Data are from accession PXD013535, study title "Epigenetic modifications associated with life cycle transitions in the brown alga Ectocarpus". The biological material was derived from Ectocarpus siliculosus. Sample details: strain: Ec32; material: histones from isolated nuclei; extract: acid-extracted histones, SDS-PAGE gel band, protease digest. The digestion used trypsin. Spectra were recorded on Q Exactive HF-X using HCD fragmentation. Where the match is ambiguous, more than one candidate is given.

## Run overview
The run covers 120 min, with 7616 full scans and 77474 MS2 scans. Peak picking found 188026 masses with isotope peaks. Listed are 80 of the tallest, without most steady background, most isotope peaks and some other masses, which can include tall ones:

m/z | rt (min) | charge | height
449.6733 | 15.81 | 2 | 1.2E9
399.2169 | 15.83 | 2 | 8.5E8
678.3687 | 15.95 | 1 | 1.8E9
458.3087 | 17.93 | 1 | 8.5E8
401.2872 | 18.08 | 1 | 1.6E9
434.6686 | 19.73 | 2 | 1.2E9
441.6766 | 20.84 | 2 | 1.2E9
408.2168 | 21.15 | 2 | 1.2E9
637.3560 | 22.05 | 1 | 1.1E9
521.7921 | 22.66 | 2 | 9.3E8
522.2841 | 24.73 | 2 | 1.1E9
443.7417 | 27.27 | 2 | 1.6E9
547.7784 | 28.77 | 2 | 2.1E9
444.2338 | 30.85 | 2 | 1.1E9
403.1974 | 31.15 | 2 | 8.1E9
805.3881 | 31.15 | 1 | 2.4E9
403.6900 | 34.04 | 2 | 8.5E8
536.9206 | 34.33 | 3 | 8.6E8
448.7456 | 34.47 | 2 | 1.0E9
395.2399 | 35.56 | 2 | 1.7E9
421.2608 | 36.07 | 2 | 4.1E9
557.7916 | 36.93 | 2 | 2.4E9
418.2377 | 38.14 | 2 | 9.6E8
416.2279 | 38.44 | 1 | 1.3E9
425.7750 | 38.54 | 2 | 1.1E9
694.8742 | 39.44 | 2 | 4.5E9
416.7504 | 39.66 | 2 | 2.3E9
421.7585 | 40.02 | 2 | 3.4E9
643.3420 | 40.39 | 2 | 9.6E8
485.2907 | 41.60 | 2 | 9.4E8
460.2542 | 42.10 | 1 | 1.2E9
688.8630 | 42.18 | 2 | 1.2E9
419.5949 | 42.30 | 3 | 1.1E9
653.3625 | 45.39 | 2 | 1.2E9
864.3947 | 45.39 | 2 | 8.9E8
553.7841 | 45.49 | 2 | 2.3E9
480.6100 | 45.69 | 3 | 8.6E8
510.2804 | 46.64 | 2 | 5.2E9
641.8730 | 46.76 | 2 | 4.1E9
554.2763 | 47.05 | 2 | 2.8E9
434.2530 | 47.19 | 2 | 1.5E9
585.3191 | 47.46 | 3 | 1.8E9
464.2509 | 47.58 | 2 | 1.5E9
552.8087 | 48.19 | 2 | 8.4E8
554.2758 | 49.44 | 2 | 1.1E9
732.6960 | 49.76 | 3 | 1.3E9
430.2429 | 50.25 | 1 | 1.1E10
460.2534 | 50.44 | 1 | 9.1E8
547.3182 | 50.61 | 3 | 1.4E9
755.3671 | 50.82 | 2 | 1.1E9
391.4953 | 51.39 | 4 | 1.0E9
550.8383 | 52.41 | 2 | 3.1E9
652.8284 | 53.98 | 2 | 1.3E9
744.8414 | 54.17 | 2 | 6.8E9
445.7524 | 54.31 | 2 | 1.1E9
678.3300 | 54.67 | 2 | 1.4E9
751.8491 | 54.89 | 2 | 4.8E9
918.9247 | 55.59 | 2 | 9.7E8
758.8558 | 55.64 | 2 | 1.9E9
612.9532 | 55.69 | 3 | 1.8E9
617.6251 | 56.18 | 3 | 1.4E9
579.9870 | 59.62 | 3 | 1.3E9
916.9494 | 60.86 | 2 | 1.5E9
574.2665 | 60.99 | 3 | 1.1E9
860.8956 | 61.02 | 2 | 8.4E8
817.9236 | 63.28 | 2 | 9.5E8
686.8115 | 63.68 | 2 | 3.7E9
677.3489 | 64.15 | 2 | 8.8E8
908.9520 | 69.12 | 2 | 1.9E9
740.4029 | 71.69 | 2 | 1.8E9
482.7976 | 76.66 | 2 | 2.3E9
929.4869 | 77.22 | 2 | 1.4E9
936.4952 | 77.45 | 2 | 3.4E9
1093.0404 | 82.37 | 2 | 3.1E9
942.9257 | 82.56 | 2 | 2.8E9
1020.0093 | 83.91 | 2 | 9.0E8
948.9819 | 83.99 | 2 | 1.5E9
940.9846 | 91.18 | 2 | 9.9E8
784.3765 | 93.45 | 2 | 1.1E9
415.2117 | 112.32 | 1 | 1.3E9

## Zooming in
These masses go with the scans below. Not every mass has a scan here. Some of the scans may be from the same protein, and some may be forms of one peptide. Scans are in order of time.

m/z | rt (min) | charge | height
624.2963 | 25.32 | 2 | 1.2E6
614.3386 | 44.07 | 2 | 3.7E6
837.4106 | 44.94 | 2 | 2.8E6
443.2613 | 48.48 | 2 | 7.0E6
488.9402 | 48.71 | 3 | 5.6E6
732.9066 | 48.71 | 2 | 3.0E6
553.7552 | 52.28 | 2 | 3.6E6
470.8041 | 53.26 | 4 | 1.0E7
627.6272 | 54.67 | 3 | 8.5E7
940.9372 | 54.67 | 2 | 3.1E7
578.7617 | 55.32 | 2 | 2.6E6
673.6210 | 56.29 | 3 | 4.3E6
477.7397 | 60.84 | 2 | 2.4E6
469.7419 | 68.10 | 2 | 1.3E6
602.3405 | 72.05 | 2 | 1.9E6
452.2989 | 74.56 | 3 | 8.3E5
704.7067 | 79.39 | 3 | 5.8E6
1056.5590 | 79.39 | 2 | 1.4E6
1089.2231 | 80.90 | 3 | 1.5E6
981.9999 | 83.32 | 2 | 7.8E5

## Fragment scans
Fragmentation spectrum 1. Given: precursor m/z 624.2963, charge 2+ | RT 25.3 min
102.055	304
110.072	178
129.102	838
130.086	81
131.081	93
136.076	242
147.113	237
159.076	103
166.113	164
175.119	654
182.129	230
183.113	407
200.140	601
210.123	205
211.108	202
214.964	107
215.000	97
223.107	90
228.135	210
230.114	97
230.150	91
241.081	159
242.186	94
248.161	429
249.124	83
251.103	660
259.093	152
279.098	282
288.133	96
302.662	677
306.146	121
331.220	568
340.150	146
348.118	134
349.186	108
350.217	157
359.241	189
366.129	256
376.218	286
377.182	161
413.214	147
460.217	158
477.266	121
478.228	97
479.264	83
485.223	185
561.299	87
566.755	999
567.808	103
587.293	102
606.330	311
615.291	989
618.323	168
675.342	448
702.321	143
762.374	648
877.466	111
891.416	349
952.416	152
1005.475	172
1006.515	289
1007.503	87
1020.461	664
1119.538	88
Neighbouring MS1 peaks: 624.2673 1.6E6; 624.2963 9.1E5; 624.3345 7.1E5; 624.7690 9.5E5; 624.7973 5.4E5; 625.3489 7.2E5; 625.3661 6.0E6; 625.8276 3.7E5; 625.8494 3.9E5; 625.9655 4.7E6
Call: QVEESGGSDAIR
Est. probability: 99%
Source protein: ABC transporter family protein (Esi_0023_0039, D8LIU7)
Annotation: 102.055 E immonium; 175.119 y1; 200.140 a2; 210.123 b2-H2O; 211.108 b2-NH3; 228.135 b2; 340.150 b3-NH3; 359.241 y3; 561.299 y5; 615.291 precursor-H2O^2; 618.323 y6; 675.342 y7; 762.374 y8; 891.416 y9; 1020.461 y10; 1119.538 y11

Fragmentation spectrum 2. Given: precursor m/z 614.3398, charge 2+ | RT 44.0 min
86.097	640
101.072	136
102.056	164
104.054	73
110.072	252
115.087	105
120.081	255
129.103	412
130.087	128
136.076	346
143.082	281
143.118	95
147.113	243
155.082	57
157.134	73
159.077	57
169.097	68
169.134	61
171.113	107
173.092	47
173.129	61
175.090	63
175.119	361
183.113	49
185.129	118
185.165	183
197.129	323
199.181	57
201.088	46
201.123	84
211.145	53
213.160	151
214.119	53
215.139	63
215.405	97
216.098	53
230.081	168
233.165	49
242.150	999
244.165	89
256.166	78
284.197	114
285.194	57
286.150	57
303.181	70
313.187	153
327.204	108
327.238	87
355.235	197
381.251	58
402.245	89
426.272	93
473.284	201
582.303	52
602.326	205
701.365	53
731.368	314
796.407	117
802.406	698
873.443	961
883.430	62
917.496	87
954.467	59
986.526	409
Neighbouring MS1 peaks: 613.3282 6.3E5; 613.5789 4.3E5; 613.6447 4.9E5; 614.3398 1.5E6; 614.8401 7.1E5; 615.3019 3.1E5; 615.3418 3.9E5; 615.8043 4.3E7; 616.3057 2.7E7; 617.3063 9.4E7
Call: AAVLAAEEAVQR
Est. probability: 99%
Source protein: acyl-CoA oxidase (ACX, D7FYQ4)
Annotation: 86.097 L/I immonium; 101.072 Q immonium; 102.056 E immonium; 115.087 a2; 143.082 b2; 143.118 int(AV-CO); 157.134 int(LA-CO); 171.113 int(AV); 173.092 int(AE-CO); 175.119 y1; 185.129 int(LA); 185.165 int(VL-CO); 201.088 int(AE); 213.160 int(VL); 242.150 b3; 256.166 int(LAA); 284.197 int(AVL); 286.150 y2-NH3; 303.181 y2; 327.238 a4; 355.235 b4; 402.245 y3; 426.272 b5; 473.284 y4; 602.326 y5; 731.368 y6; 802.406 y7; 873.443 y8; 986.526 y9

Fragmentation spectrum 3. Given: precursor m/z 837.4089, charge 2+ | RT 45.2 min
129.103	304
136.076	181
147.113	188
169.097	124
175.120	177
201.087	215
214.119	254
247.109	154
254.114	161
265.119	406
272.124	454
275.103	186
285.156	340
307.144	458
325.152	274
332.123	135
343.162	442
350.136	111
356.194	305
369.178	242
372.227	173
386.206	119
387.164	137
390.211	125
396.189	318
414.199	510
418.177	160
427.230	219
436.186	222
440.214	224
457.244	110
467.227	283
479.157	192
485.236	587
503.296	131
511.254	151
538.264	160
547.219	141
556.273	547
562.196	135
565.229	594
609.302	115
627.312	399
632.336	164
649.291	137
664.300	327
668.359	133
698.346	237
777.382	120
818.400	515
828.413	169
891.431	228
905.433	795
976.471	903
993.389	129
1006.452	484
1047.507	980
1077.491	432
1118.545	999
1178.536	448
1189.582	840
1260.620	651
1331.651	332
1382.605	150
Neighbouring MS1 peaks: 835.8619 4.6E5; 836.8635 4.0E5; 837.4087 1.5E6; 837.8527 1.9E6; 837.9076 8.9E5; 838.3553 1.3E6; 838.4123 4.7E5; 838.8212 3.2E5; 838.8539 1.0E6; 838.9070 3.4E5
Call: EAAAAAAAAASGEELNTR
Est. probability: 99%
Source protein: acyl-CoA oxidase (ACX, D7FYQ4)
Annotation: 175.120 y1; 201.087 b2; 214.119 int(AAA); 254.114 b3-H2O; 272.124 b3; 285.156 int(AAAA); 325.152 b4-H2O; 343.162 b4; 386.206 a5; 390.211 y3; 396.189 b5-H2O; 414.199 b5; 457.244 a6; 467.227 b6-H2O; 485.236 b6; 503.296 y4; 538.264 b7-H2O; 556.273 b7; 609.302 b8-H2O; 627.312 b8; 632.336 y5; 698.346 b9; 818.400 y7; 905.433 y8; 976.471 y9; 1047.507 y10; 1118.545 y11; 1189.582 y12; 1260.620 y13; 1331.651 y14

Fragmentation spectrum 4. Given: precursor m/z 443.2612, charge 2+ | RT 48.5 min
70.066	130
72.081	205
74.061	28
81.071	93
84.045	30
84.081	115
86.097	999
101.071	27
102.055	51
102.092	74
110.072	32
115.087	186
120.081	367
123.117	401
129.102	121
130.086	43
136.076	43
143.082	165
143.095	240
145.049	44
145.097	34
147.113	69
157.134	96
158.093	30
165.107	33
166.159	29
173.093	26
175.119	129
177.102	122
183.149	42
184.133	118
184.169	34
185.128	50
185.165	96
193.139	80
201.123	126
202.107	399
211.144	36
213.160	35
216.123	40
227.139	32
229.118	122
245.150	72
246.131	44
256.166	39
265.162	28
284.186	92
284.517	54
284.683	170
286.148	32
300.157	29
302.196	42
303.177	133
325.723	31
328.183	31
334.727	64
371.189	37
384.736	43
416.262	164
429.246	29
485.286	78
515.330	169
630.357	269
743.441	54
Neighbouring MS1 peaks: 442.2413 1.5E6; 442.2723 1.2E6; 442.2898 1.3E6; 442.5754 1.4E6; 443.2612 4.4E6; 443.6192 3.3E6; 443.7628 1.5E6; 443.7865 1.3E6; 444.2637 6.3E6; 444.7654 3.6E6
Call: AAIDVLGAR
Est. probability: 99%
Source protein: ADP,ATP carrier protein (Esi_0295_0041, D7FVM4)
Annotation: 72.081 V immonium; 86.097 L/I immonium; 115.087 a2; 143.082 b2; 158.093 y1-NH3; 175.119 y1; 256.166 b3; 286.148 y3-NH3; 300.157 int(AID); 303.177 y3; 371.189 b4; 416.262 y4; 515.330 y5; 630.357 y6; 743.441 y7

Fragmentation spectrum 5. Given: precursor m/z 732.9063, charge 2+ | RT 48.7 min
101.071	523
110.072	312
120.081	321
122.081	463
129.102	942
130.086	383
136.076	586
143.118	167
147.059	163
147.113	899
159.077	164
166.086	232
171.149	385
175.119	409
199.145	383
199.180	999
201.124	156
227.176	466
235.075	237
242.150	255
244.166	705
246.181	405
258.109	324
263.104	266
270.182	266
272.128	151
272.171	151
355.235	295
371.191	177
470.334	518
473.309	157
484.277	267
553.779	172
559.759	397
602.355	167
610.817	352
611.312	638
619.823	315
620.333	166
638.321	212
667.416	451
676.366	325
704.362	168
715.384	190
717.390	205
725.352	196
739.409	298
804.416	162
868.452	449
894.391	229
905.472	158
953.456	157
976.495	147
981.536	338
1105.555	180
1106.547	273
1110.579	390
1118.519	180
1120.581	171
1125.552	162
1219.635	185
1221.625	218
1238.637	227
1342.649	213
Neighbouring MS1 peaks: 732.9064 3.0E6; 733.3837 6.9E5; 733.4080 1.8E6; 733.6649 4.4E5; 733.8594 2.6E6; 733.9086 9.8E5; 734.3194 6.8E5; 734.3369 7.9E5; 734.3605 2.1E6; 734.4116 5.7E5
Call: LLQEIEHENIVK
Est. probability: 99%
Source protein: non-specific serine/threonine protein kinase (CAMK, D8LK20)
Annotation: 101.071 Q immonium; 110.072 H immonium; 129.102 y1-H2O; 130.086 y1-NH3; 147.113 y1; 199.180 a2; 227.176 b2; 242.150 int(LQ); 246.181 y2; 258.109 int(QE); 355.235 b3; 371.191 int(LQE); 473.309 y4; 484.277 b4; 553.779 b9^2; 602.355 y5; 610.817 y10-H2O^2; 611.312 y10-NH3^2; 619.823 y10^2; 676.366 y11^2; 739.409 y6; 868.452 y7; 981.536 y8; 1106.547 b9; 1110.579 y9; 1219.635 b10; 1238.637 y10
Probable second peptide in the scan: DFVEATSPSGTTVR (2+, m/z 733.86): 175.119 y1; 263.104 b2; 620.333 y6; 717.390 y7; 804.416 y8; 905.472 y9; 1105.555 y11

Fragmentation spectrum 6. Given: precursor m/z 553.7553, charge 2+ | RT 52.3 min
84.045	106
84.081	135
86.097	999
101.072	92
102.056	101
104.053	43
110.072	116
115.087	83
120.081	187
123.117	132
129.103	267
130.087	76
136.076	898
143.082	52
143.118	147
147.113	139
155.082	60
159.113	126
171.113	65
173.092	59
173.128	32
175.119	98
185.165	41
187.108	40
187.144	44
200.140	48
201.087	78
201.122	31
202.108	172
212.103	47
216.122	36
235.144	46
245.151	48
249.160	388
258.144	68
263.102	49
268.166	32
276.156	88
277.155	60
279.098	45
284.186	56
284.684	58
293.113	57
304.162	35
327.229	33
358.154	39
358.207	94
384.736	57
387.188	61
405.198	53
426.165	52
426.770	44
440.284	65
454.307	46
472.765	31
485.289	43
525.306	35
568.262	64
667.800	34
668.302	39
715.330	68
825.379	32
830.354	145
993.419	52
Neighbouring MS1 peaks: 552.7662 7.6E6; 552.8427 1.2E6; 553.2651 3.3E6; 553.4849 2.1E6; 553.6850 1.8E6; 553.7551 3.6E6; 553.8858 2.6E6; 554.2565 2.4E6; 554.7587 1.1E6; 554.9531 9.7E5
Call: LYDFYEEK
Est. probability: 99%
Source protein: non-specific serine/threonine protein kinase (CAMK, D8LK20)
Annotation: 84.045 E-H2O immonium; 84.081 K-NH3 immonium; 86.097 L/I immonium; 102.056 E immonium; 120.081 F immonium; 129.103 y1-H2O; 130.087 y1-NH3; 136.076 Y immonium; 147.113 y1; 249.160 a2; 258.144 y2-H2O; 263.102 int(DF); 276.156 y2; 277.155 b2; 279.098 int(YD); 293.113 int(YE); 387.188 y3-H2O; 405.198 y3; 426.165 int(YDF); 568.262 y4; 715.330 y5; 830.354 y6; 993.419 y7

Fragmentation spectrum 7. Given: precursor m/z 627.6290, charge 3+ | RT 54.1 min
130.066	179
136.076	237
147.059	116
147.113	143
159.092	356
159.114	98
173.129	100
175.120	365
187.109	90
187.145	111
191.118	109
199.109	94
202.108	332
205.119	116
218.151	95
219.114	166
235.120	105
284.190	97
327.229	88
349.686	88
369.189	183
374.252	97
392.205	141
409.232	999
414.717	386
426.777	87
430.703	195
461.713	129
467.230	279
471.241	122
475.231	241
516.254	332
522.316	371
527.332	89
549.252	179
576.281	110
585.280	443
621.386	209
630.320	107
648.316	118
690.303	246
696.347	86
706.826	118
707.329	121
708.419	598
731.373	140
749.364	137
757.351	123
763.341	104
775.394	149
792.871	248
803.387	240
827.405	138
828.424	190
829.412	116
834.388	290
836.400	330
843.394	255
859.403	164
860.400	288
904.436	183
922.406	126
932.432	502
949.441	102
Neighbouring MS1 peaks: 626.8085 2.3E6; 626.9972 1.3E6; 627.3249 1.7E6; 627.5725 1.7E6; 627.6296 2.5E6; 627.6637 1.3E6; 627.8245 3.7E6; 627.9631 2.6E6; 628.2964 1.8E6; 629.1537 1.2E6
Call: VSFHPQYWSTVSDEAK
Est. probability: 90%
Source protein: non-specific serine/threonine protein kinase (CAMK, D8LK20)
Annotation: 136.076 Y immonium; 147.113 y1; 159.092 W immonium; 159.114 a2; 187.109 b2; 218.151 y2; 471.241 b4; 549.252 y5; 630.320 y6-H2O; 648.316 y6; 696.347 b6; 749.364 y7; 836.400 y8; 859.403 b7

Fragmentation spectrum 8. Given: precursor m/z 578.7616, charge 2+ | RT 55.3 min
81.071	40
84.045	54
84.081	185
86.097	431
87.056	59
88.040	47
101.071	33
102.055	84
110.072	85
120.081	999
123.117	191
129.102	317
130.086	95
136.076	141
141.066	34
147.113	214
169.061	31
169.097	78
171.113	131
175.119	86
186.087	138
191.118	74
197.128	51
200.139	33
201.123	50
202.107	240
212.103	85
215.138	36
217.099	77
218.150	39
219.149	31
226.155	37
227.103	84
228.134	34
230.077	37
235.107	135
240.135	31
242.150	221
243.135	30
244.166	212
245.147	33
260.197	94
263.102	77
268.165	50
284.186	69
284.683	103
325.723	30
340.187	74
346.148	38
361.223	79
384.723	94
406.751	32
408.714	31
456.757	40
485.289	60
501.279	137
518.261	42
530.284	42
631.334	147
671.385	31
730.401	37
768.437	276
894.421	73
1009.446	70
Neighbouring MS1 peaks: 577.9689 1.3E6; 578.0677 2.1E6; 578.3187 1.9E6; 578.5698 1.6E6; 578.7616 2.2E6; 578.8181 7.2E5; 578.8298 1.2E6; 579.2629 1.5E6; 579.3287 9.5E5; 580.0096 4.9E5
Call: FDDENFELK
Est. probability: 99%
Source protein: Peptidyl-prolyl cis-trans isomerase (Esi_0026_0126, D8LJN2)
Annotation: 84.045 E-H2O immonium; 84.081 K-NH3 immonium; 86.097 L/I immonium; 87.056 N immonium; 88.040 D immonium; 102.055 E immonium; 120.081 F immonium; 129.102 y1-H2O; 130.086 y1-NH3; 147.113 y1; 235.107 a2; 260.197 y2; 263.102 b2; 894.421 y7; 1009.446 y8

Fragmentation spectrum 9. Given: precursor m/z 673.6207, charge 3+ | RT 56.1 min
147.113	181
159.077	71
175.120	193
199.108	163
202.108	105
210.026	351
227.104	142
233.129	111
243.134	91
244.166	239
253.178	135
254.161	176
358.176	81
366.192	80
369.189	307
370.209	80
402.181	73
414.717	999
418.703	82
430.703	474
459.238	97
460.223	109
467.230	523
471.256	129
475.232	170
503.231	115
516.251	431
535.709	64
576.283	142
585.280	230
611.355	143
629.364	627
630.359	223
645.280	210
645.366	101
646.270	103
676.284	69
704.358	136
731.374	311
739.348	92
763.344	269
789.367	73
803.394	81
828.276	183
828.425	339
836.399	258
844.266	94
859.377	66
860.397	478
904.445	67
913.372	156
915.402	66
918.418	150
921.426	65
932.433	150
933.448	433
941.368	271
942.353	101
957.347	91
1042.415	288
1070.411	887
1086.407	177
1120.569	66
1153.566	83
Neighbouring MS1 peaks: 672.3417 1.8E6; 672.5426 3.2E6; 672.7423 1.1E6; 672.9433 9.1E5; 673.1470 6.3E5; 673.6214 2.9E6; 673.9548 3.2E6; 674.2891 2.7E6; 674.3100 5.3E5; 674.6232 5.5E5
Call: unassigned

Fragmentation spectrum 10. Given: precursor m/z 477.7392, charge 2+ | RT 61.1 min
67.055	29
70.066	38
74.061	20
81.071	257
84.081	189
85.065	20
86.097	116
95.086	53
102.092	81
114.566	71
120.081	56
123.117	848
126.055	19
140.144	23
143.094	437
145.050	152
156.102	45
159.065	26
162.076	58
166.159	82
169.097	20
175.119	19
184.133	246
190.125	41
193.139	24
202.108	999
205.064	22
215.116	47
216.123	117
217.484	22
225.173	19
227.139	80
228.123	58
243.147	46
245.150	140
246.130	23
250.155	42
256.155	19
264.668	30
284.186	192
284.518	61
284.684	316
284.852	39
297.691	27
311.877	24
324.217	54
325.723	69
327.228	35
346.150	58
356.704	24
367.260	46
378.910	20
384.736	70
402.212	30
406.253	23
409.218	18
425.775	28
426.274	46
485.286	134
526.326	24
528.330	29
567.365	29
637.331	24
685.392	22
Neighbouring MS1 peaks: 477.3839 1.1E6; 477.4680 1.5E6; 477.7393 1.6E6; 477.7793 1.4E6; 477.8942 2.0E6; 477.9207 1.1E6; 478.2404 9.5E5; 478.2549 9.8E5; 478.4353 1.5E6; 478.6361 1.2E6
Call: M(ox)GLLDSFR
Est. probability: 90%
Source protein: ADP,ATP carrier protein (Esi_0295_0041, D7FVM4)
Annotation: 86.097 L/I immonium; 120.081 F immonium; 175.119 y1; 205.064 b2; 409.218 y3; 637.331 y5

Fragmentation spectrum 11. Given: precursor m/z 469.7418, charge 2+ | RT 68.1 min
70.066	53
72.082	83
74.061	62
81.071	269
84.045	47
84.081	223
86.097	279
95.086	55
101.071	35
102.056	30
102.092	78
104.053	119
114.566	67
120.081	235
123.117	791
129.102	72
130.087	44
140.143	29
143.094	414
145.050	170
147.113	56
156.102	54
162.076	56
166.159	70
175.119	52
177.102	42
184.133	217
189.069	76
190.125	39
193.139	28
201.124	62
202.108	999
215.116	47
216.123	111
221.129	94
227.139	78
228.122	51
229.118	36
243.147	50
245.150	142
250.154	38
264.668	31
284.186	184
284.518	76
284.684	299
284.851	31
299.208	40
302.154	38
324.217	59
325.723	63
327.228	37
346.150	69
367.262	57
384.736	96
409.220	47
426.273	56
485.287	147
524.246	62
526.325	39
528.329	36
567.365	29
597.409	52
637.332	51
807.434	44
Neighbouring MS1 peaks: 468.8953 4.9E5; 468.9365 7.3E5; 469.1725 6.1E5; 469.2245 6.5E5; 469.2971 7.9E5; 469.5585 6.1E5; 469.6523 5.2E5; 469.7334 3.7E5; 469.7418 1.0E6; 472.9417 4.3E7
Relative to scan 10, the neutral mass is about 15.99 Da lighter. Shared peaks include scan 10's y1, y3 and y5. Shifted by that mass: that scan's b2 to 189.069.
Call: MGLLDSFR
Est. probability: 90%
Source protein: ADP,ATP carrier protein (Esi_0295_0041, D7FVM4)
Annotation: 86.097 L/I immonium; 104.053 M immonium; 120.081 F immonium; 175.119 y1; 189.069 b2; 302.154 b3; 409.220 y3; 524.246 y4; 637.332 y5; 807.434 y7

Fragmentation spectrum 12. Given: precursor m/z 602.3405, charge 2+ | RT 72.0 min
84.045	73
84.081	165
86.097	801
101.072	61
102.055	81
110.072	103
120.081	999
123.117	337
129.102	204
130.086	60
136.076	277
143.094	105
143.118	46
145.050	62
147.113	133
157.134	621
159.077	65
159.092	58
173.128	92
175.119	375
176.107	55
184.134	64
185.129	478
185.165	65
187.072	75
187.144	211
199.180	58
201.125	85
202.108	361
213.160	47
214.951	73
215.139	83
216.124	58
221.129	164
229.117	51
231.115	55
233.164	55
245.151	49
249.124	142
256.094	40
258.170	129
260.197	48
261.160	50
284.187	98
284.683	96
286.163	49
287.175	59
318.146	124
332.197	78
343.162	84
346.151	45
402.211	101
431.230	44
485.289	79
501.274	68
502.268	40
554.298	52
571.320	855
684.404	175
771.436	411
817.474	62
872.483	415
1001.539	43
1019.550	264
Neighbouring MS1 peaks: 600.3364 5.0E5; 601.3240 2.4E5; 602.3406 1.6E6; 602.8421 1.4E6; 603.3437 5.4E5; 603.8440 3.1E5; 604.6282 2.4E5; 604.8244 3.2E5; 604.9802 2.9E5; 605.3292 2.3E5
Call: ALFTSLPLADR
Est. probability: 99%
Source protein: Amine oxidase domain-containing protein (Esi_0210_0018, D8LIB3)
Annotation: 86.097 L/I immonium; 120.081 F immonium; 157.134 a2; 159.077 int(AD-CO); 173.128 int(SL-CO); 175.119 y1; 185.129 b2; 187.072 int(AD); 201.125 int(SL); 221.129 int(FT-CO); 231.115 int(FT-H2O); 233.164 int(LF-CO); 249.124 int(FT); 261.160 int(LF); 286.163 y5^2; 332.197 b3; 501.274 y9-H2O^2; 502.268 b5-H2O; 554.298 y5-NH3; 571.320 y5; 684.404 y6; 771.436 y7; 872.483 y8; 1001.539 y9-H2O; 1019.550 y9

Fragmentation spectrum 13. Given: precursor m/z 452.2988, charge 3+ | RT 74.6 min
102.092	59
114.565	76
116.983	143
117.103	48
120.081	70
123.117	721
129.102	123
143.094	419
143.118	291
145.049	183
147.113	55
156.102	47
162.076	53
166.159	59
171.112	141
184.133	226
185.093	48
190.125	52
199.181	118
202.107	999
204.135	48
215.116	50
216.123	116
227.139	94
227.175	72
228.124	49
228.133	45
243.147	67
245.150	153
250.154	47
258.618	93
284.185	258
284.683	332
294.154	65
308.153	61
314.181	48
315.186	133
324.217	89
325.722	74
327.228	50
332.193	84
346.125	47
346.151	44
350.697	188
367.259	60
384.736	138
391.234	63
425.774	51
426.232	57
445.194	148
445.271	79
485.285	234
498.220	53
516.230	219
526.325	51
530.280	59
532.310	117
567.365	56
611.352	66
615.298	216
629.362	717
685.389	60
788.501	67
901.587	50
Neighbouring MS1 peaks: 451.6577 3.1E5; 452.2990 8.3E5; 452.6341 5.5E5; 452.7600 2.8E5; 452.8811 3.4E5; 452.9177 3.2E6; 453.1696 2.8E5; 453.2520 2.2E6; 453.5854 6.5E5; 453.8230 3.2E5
Call: VQLLLGLVKPFK
Est. probability: 90%
Source protein: ABC transporter family protein (Esi_0023_0039, D8LIU7)
Annotation: 120.081 F immonium; 129.102 y1-H2O; 147.113 y1; 228.133 b2; 391.234 y3; 788.501 y7; 901.587 y8

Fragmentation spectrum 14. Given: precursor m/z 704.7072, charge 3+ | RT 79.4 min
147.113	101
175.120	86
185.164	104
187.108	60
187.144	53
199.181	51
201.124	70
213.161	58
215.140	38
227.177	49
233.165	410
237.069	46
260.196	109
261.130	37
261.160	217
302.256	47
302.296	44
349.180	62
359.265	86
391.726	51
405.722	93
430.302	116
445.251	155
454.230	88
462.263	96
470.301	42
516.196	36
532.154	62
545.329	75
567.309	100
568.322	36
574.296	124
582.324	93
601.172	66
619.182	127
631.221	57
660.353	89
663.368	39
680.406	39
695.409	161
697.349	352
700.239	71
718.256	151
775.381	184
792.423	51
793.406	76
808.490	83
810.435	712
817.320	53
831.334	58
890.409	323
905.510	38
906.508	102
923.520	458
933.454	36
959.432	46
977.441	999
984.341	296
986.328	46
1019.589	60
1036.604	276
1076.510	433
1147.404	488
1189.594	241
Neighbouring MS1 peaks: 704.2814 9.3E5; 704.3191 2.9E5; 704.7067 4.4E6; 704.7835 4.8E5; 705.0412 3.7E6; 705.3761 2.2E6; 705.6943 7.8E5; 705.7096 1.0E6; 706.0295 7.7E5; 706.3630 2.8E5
Call: DLKPENLLLVSDDDDAVIK
Est. probability: 99%
Source protein: non-specific serine/threonine protein kinase (CAMK, D8LK20)
Annotation: 147.113 y1; 185.164 int(LV-CO); 187.108 int(VS); 199.181 int(LL-CO); 201.124 a2; 213.161 int(LV); 227.177 int(LL); 260.196 y2; 349.180 b6^2; 359.265 y3; 405.722 b7^2; 430.302 y4; 454.230 int(PENL); 462.263 b8^2; 545.329 y5; 660.353 y6; 697.349 b6; 775.381 y7; 792.423 b7-H2O; 793.406 b7-NH3; 810.435 b7; 890.409 y8; 905.510 b8-H2O; 923.520 b8; 959.432 y9-H2O; 977.441 y9; 1036.604 b9; 1076.510 y10; 1189.594 y11

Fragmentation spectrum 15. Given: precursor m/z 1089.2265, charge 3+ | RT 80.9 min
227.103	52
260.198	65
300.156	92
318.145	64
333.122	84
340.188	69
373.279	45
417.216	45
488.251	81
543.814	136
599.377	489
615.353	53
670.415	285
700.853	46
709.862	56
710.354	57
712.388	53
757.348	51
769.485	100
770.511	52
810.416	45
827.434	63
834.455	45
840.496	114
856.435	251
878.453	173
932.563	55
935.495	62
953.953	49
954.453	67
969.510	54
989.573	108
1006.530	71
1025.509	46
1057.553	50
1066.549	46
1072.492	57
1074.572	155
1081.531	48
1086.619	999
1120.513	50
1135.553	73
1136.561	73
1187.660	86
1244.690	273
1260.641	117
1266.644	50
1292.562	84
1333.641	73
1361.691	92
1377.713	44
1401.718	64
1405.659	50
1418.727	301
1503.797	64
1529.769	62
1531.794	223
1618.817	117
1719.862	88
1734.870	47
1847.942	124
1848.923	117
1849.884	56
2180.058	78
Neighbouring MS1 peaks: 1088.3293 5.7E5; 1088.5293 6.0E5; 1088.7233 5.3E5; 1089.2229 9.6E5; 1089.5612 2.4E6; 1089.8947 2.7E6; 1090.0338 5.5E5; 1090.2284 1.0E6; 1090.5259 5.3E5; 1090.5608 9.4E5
Call: LADFGFARPVGETGLSTQC(pam)GTPGYVAPEILK
Est. probability: 75%
Next best: anything else (25%)
Source protein: non-specific serine/threonine protein kinase (CAMK, D8LK20), if the peptide is right
Annotation: 227.103 int(PE); 260.198 y2; 300.156 b3; 318.145 int(PGY); 333.122 int(C(pam)GT); 340.188 int(PEI); 373.279 y3; 417.216 int(PGYV); 488.251 b9^2; 543.814 y10^2; 599.377 y5; 670.415 y6; 700.853 b14-H2O^2; 709.862 b14^2; 769.485 y7; 878.453 b8; 932.563 y8; 989.573 y9; 1057.553 b10-NH3; 1074.572 b10; 1081.531 b21-H2O^2; 1086.619 y10; 1187.660 y11; 1244.690 y12; 1260.641 b12; 1361.691 b13; 1401.718 y13-NH3; 1418.727 b14; 1503.797 a15; 1529.769 y14-NH3; 1531.794 b15; 1618.817 b16; 1719.862 b17; 1734.870 y16; 1847.942 b18; 2180.058 b21

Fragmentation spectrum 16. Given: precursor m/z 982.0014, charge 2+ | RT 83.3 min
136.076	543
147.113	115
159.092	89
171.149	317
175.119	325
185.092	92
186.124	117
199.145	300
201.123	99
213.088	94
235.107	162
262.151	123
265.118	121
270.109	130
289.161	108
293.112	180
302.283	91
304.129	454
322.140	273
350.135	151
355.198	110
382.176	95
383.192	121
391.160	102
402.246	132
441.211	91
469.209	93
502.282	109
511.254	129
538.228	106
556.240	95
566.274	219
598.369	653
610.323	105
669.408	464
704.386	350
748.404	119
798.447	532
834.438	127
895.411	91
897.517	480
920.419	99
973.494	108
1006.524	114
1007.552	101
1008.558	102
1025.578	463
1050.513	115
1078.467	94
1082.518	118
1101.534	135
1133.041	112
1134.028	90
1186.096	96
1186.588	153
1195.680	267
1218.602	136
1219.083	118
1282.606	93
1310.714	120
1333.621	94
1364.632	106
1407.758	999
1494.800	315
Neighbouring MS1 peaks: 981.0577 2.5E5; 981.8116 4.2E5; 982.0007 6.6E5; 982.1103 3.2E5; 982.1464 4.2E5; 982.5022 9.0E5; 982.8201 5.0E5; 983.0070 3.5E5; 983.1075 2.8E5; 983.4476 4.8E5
Call: SSFFSPDGLQVEAPVLNR
Est. probability: 99%
Source protein: Amine oxidase domain-containing protein (Esi_0210_0018, D8LIB3)
Annotation: 175.119 y1; 185.092 int(SP); 213.088 int(PD); 235.107 int(SF); 270.109 int(PDG); 289.161 y2; 304.129 b3-H2O; 322.140 b3; 382.176 int(SFF); 383.192 int(PDGL); 402.246 y3; 441.211 a4; 469.209 b4; 511.254 int(PDGLQ); 538.228 b5-H2O; 556.240 b5; 598.369 y5; 610.323 int(PDGLQV); 669.408 y6; 704.386 y13^2; 798.447 y7; 897.517 y8; 920.419 b9-H2O; 973.494 precursor-NH3^2; 1008.558 y9-NH3; 1025.578 y9; 1195.680 y11; 1310.714 y12; 1407.758 y13; 1494.800 y14

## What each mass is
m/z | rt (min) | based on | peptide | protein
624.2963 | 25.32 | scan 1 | QVEESGGSDAIR | ABC transporter family protein (D8LIU7)
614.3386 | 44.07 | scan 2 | AAVLAAEEAVQR | ACX
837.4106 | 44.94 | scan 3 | EAAAAAAAAASGEELNTR | ACX
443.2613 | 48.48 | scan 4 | AAIDVLGAR | ADP,ATP carrier protein (D7FVM4)
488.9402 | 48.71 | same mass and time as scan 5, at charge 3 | LLQEIEHENIVK | CAMK
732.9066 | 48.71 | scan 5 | LLQEIEHENIVK | CAMK
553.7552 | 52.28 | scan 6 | LYDFYEEK | CAMK
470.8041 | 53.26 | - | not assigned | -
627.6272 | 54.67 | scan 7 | VSFHPQYWSTVSDEAK | CAMK
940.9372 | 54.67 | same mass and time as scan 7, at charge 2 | VSFHPQYWSTVSDEAK | CAMK
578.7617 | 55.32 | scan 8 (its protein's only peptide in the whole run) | FDDENFELK | Peptidyl-prolyl cis-trans isomerase (D8LJN2) (rests on one peptide)
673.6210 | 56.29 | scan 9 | not assigned | -
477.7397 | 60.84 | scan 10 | M(ox)GLLDSFR | ADP,ATP carrier protein (D7FVM4)
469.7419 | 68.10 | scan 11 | MGLLDSFR | ADP,ATP carrier protein (D7FVM4)
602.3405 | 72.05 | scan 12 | ALFTSLPLADR | Amine oxidase domain-containing protein (D8LIB3)
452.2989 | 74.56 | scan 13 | VQLLLGLVKPFK | ABC transporter family protein (D8LIU7)
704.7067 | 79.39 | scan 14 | DLKPENLLLVSDDDDAVIK | CAMK
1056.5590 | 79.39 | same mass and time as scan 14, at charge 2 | DLKPENLLLVSDDDDAVIK | CAMK
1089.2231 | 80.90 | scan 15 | LADFGFARPVGETGLSTQC(pam)GTPGYVAPEILK (uncertain) | CAMK, if the peptide is right
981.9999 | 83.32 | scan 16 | SSFFSPDGLQVEAPVLNR | Amine oxidase domain-containing protein (D8LIB3)

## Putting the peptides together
- Scans 1 and 13: 2 peptides of ABC transporter family protein (Esi_0023_0039, D8LIU7). These scans cover residues 59-70 and 179-190 of its 215 residues.
- Scans 2 and 3: 2 peptides of acyl-CoA oxidase (ACX, D7FYQ4). These scans cover residues 267-278 and 329-346 of its 451 residues.
- Scans 4, 10 and 11: 2 peptides of ADP,ATP carrier protein (Esi_0295_0041, D7FVM4). These scans cover residues 422-429 and 580-588 of its 653 residues.
- Scans 5, 6, 7 and 14: 4 peptides of non-specific serine/threonine protein kinase (CAMK, D8LK20). These scans cover residues 120-139, 192-210 and 285-300 of its 421 residues. Scan 15 may belong here too.
- Scans 12 and 16: 2 peptides of Amine oxidase domain-containing protein (Esi_0210_0018, D8LIB3). These scans cover residues 106-123 and 139-149 of its 544 residues.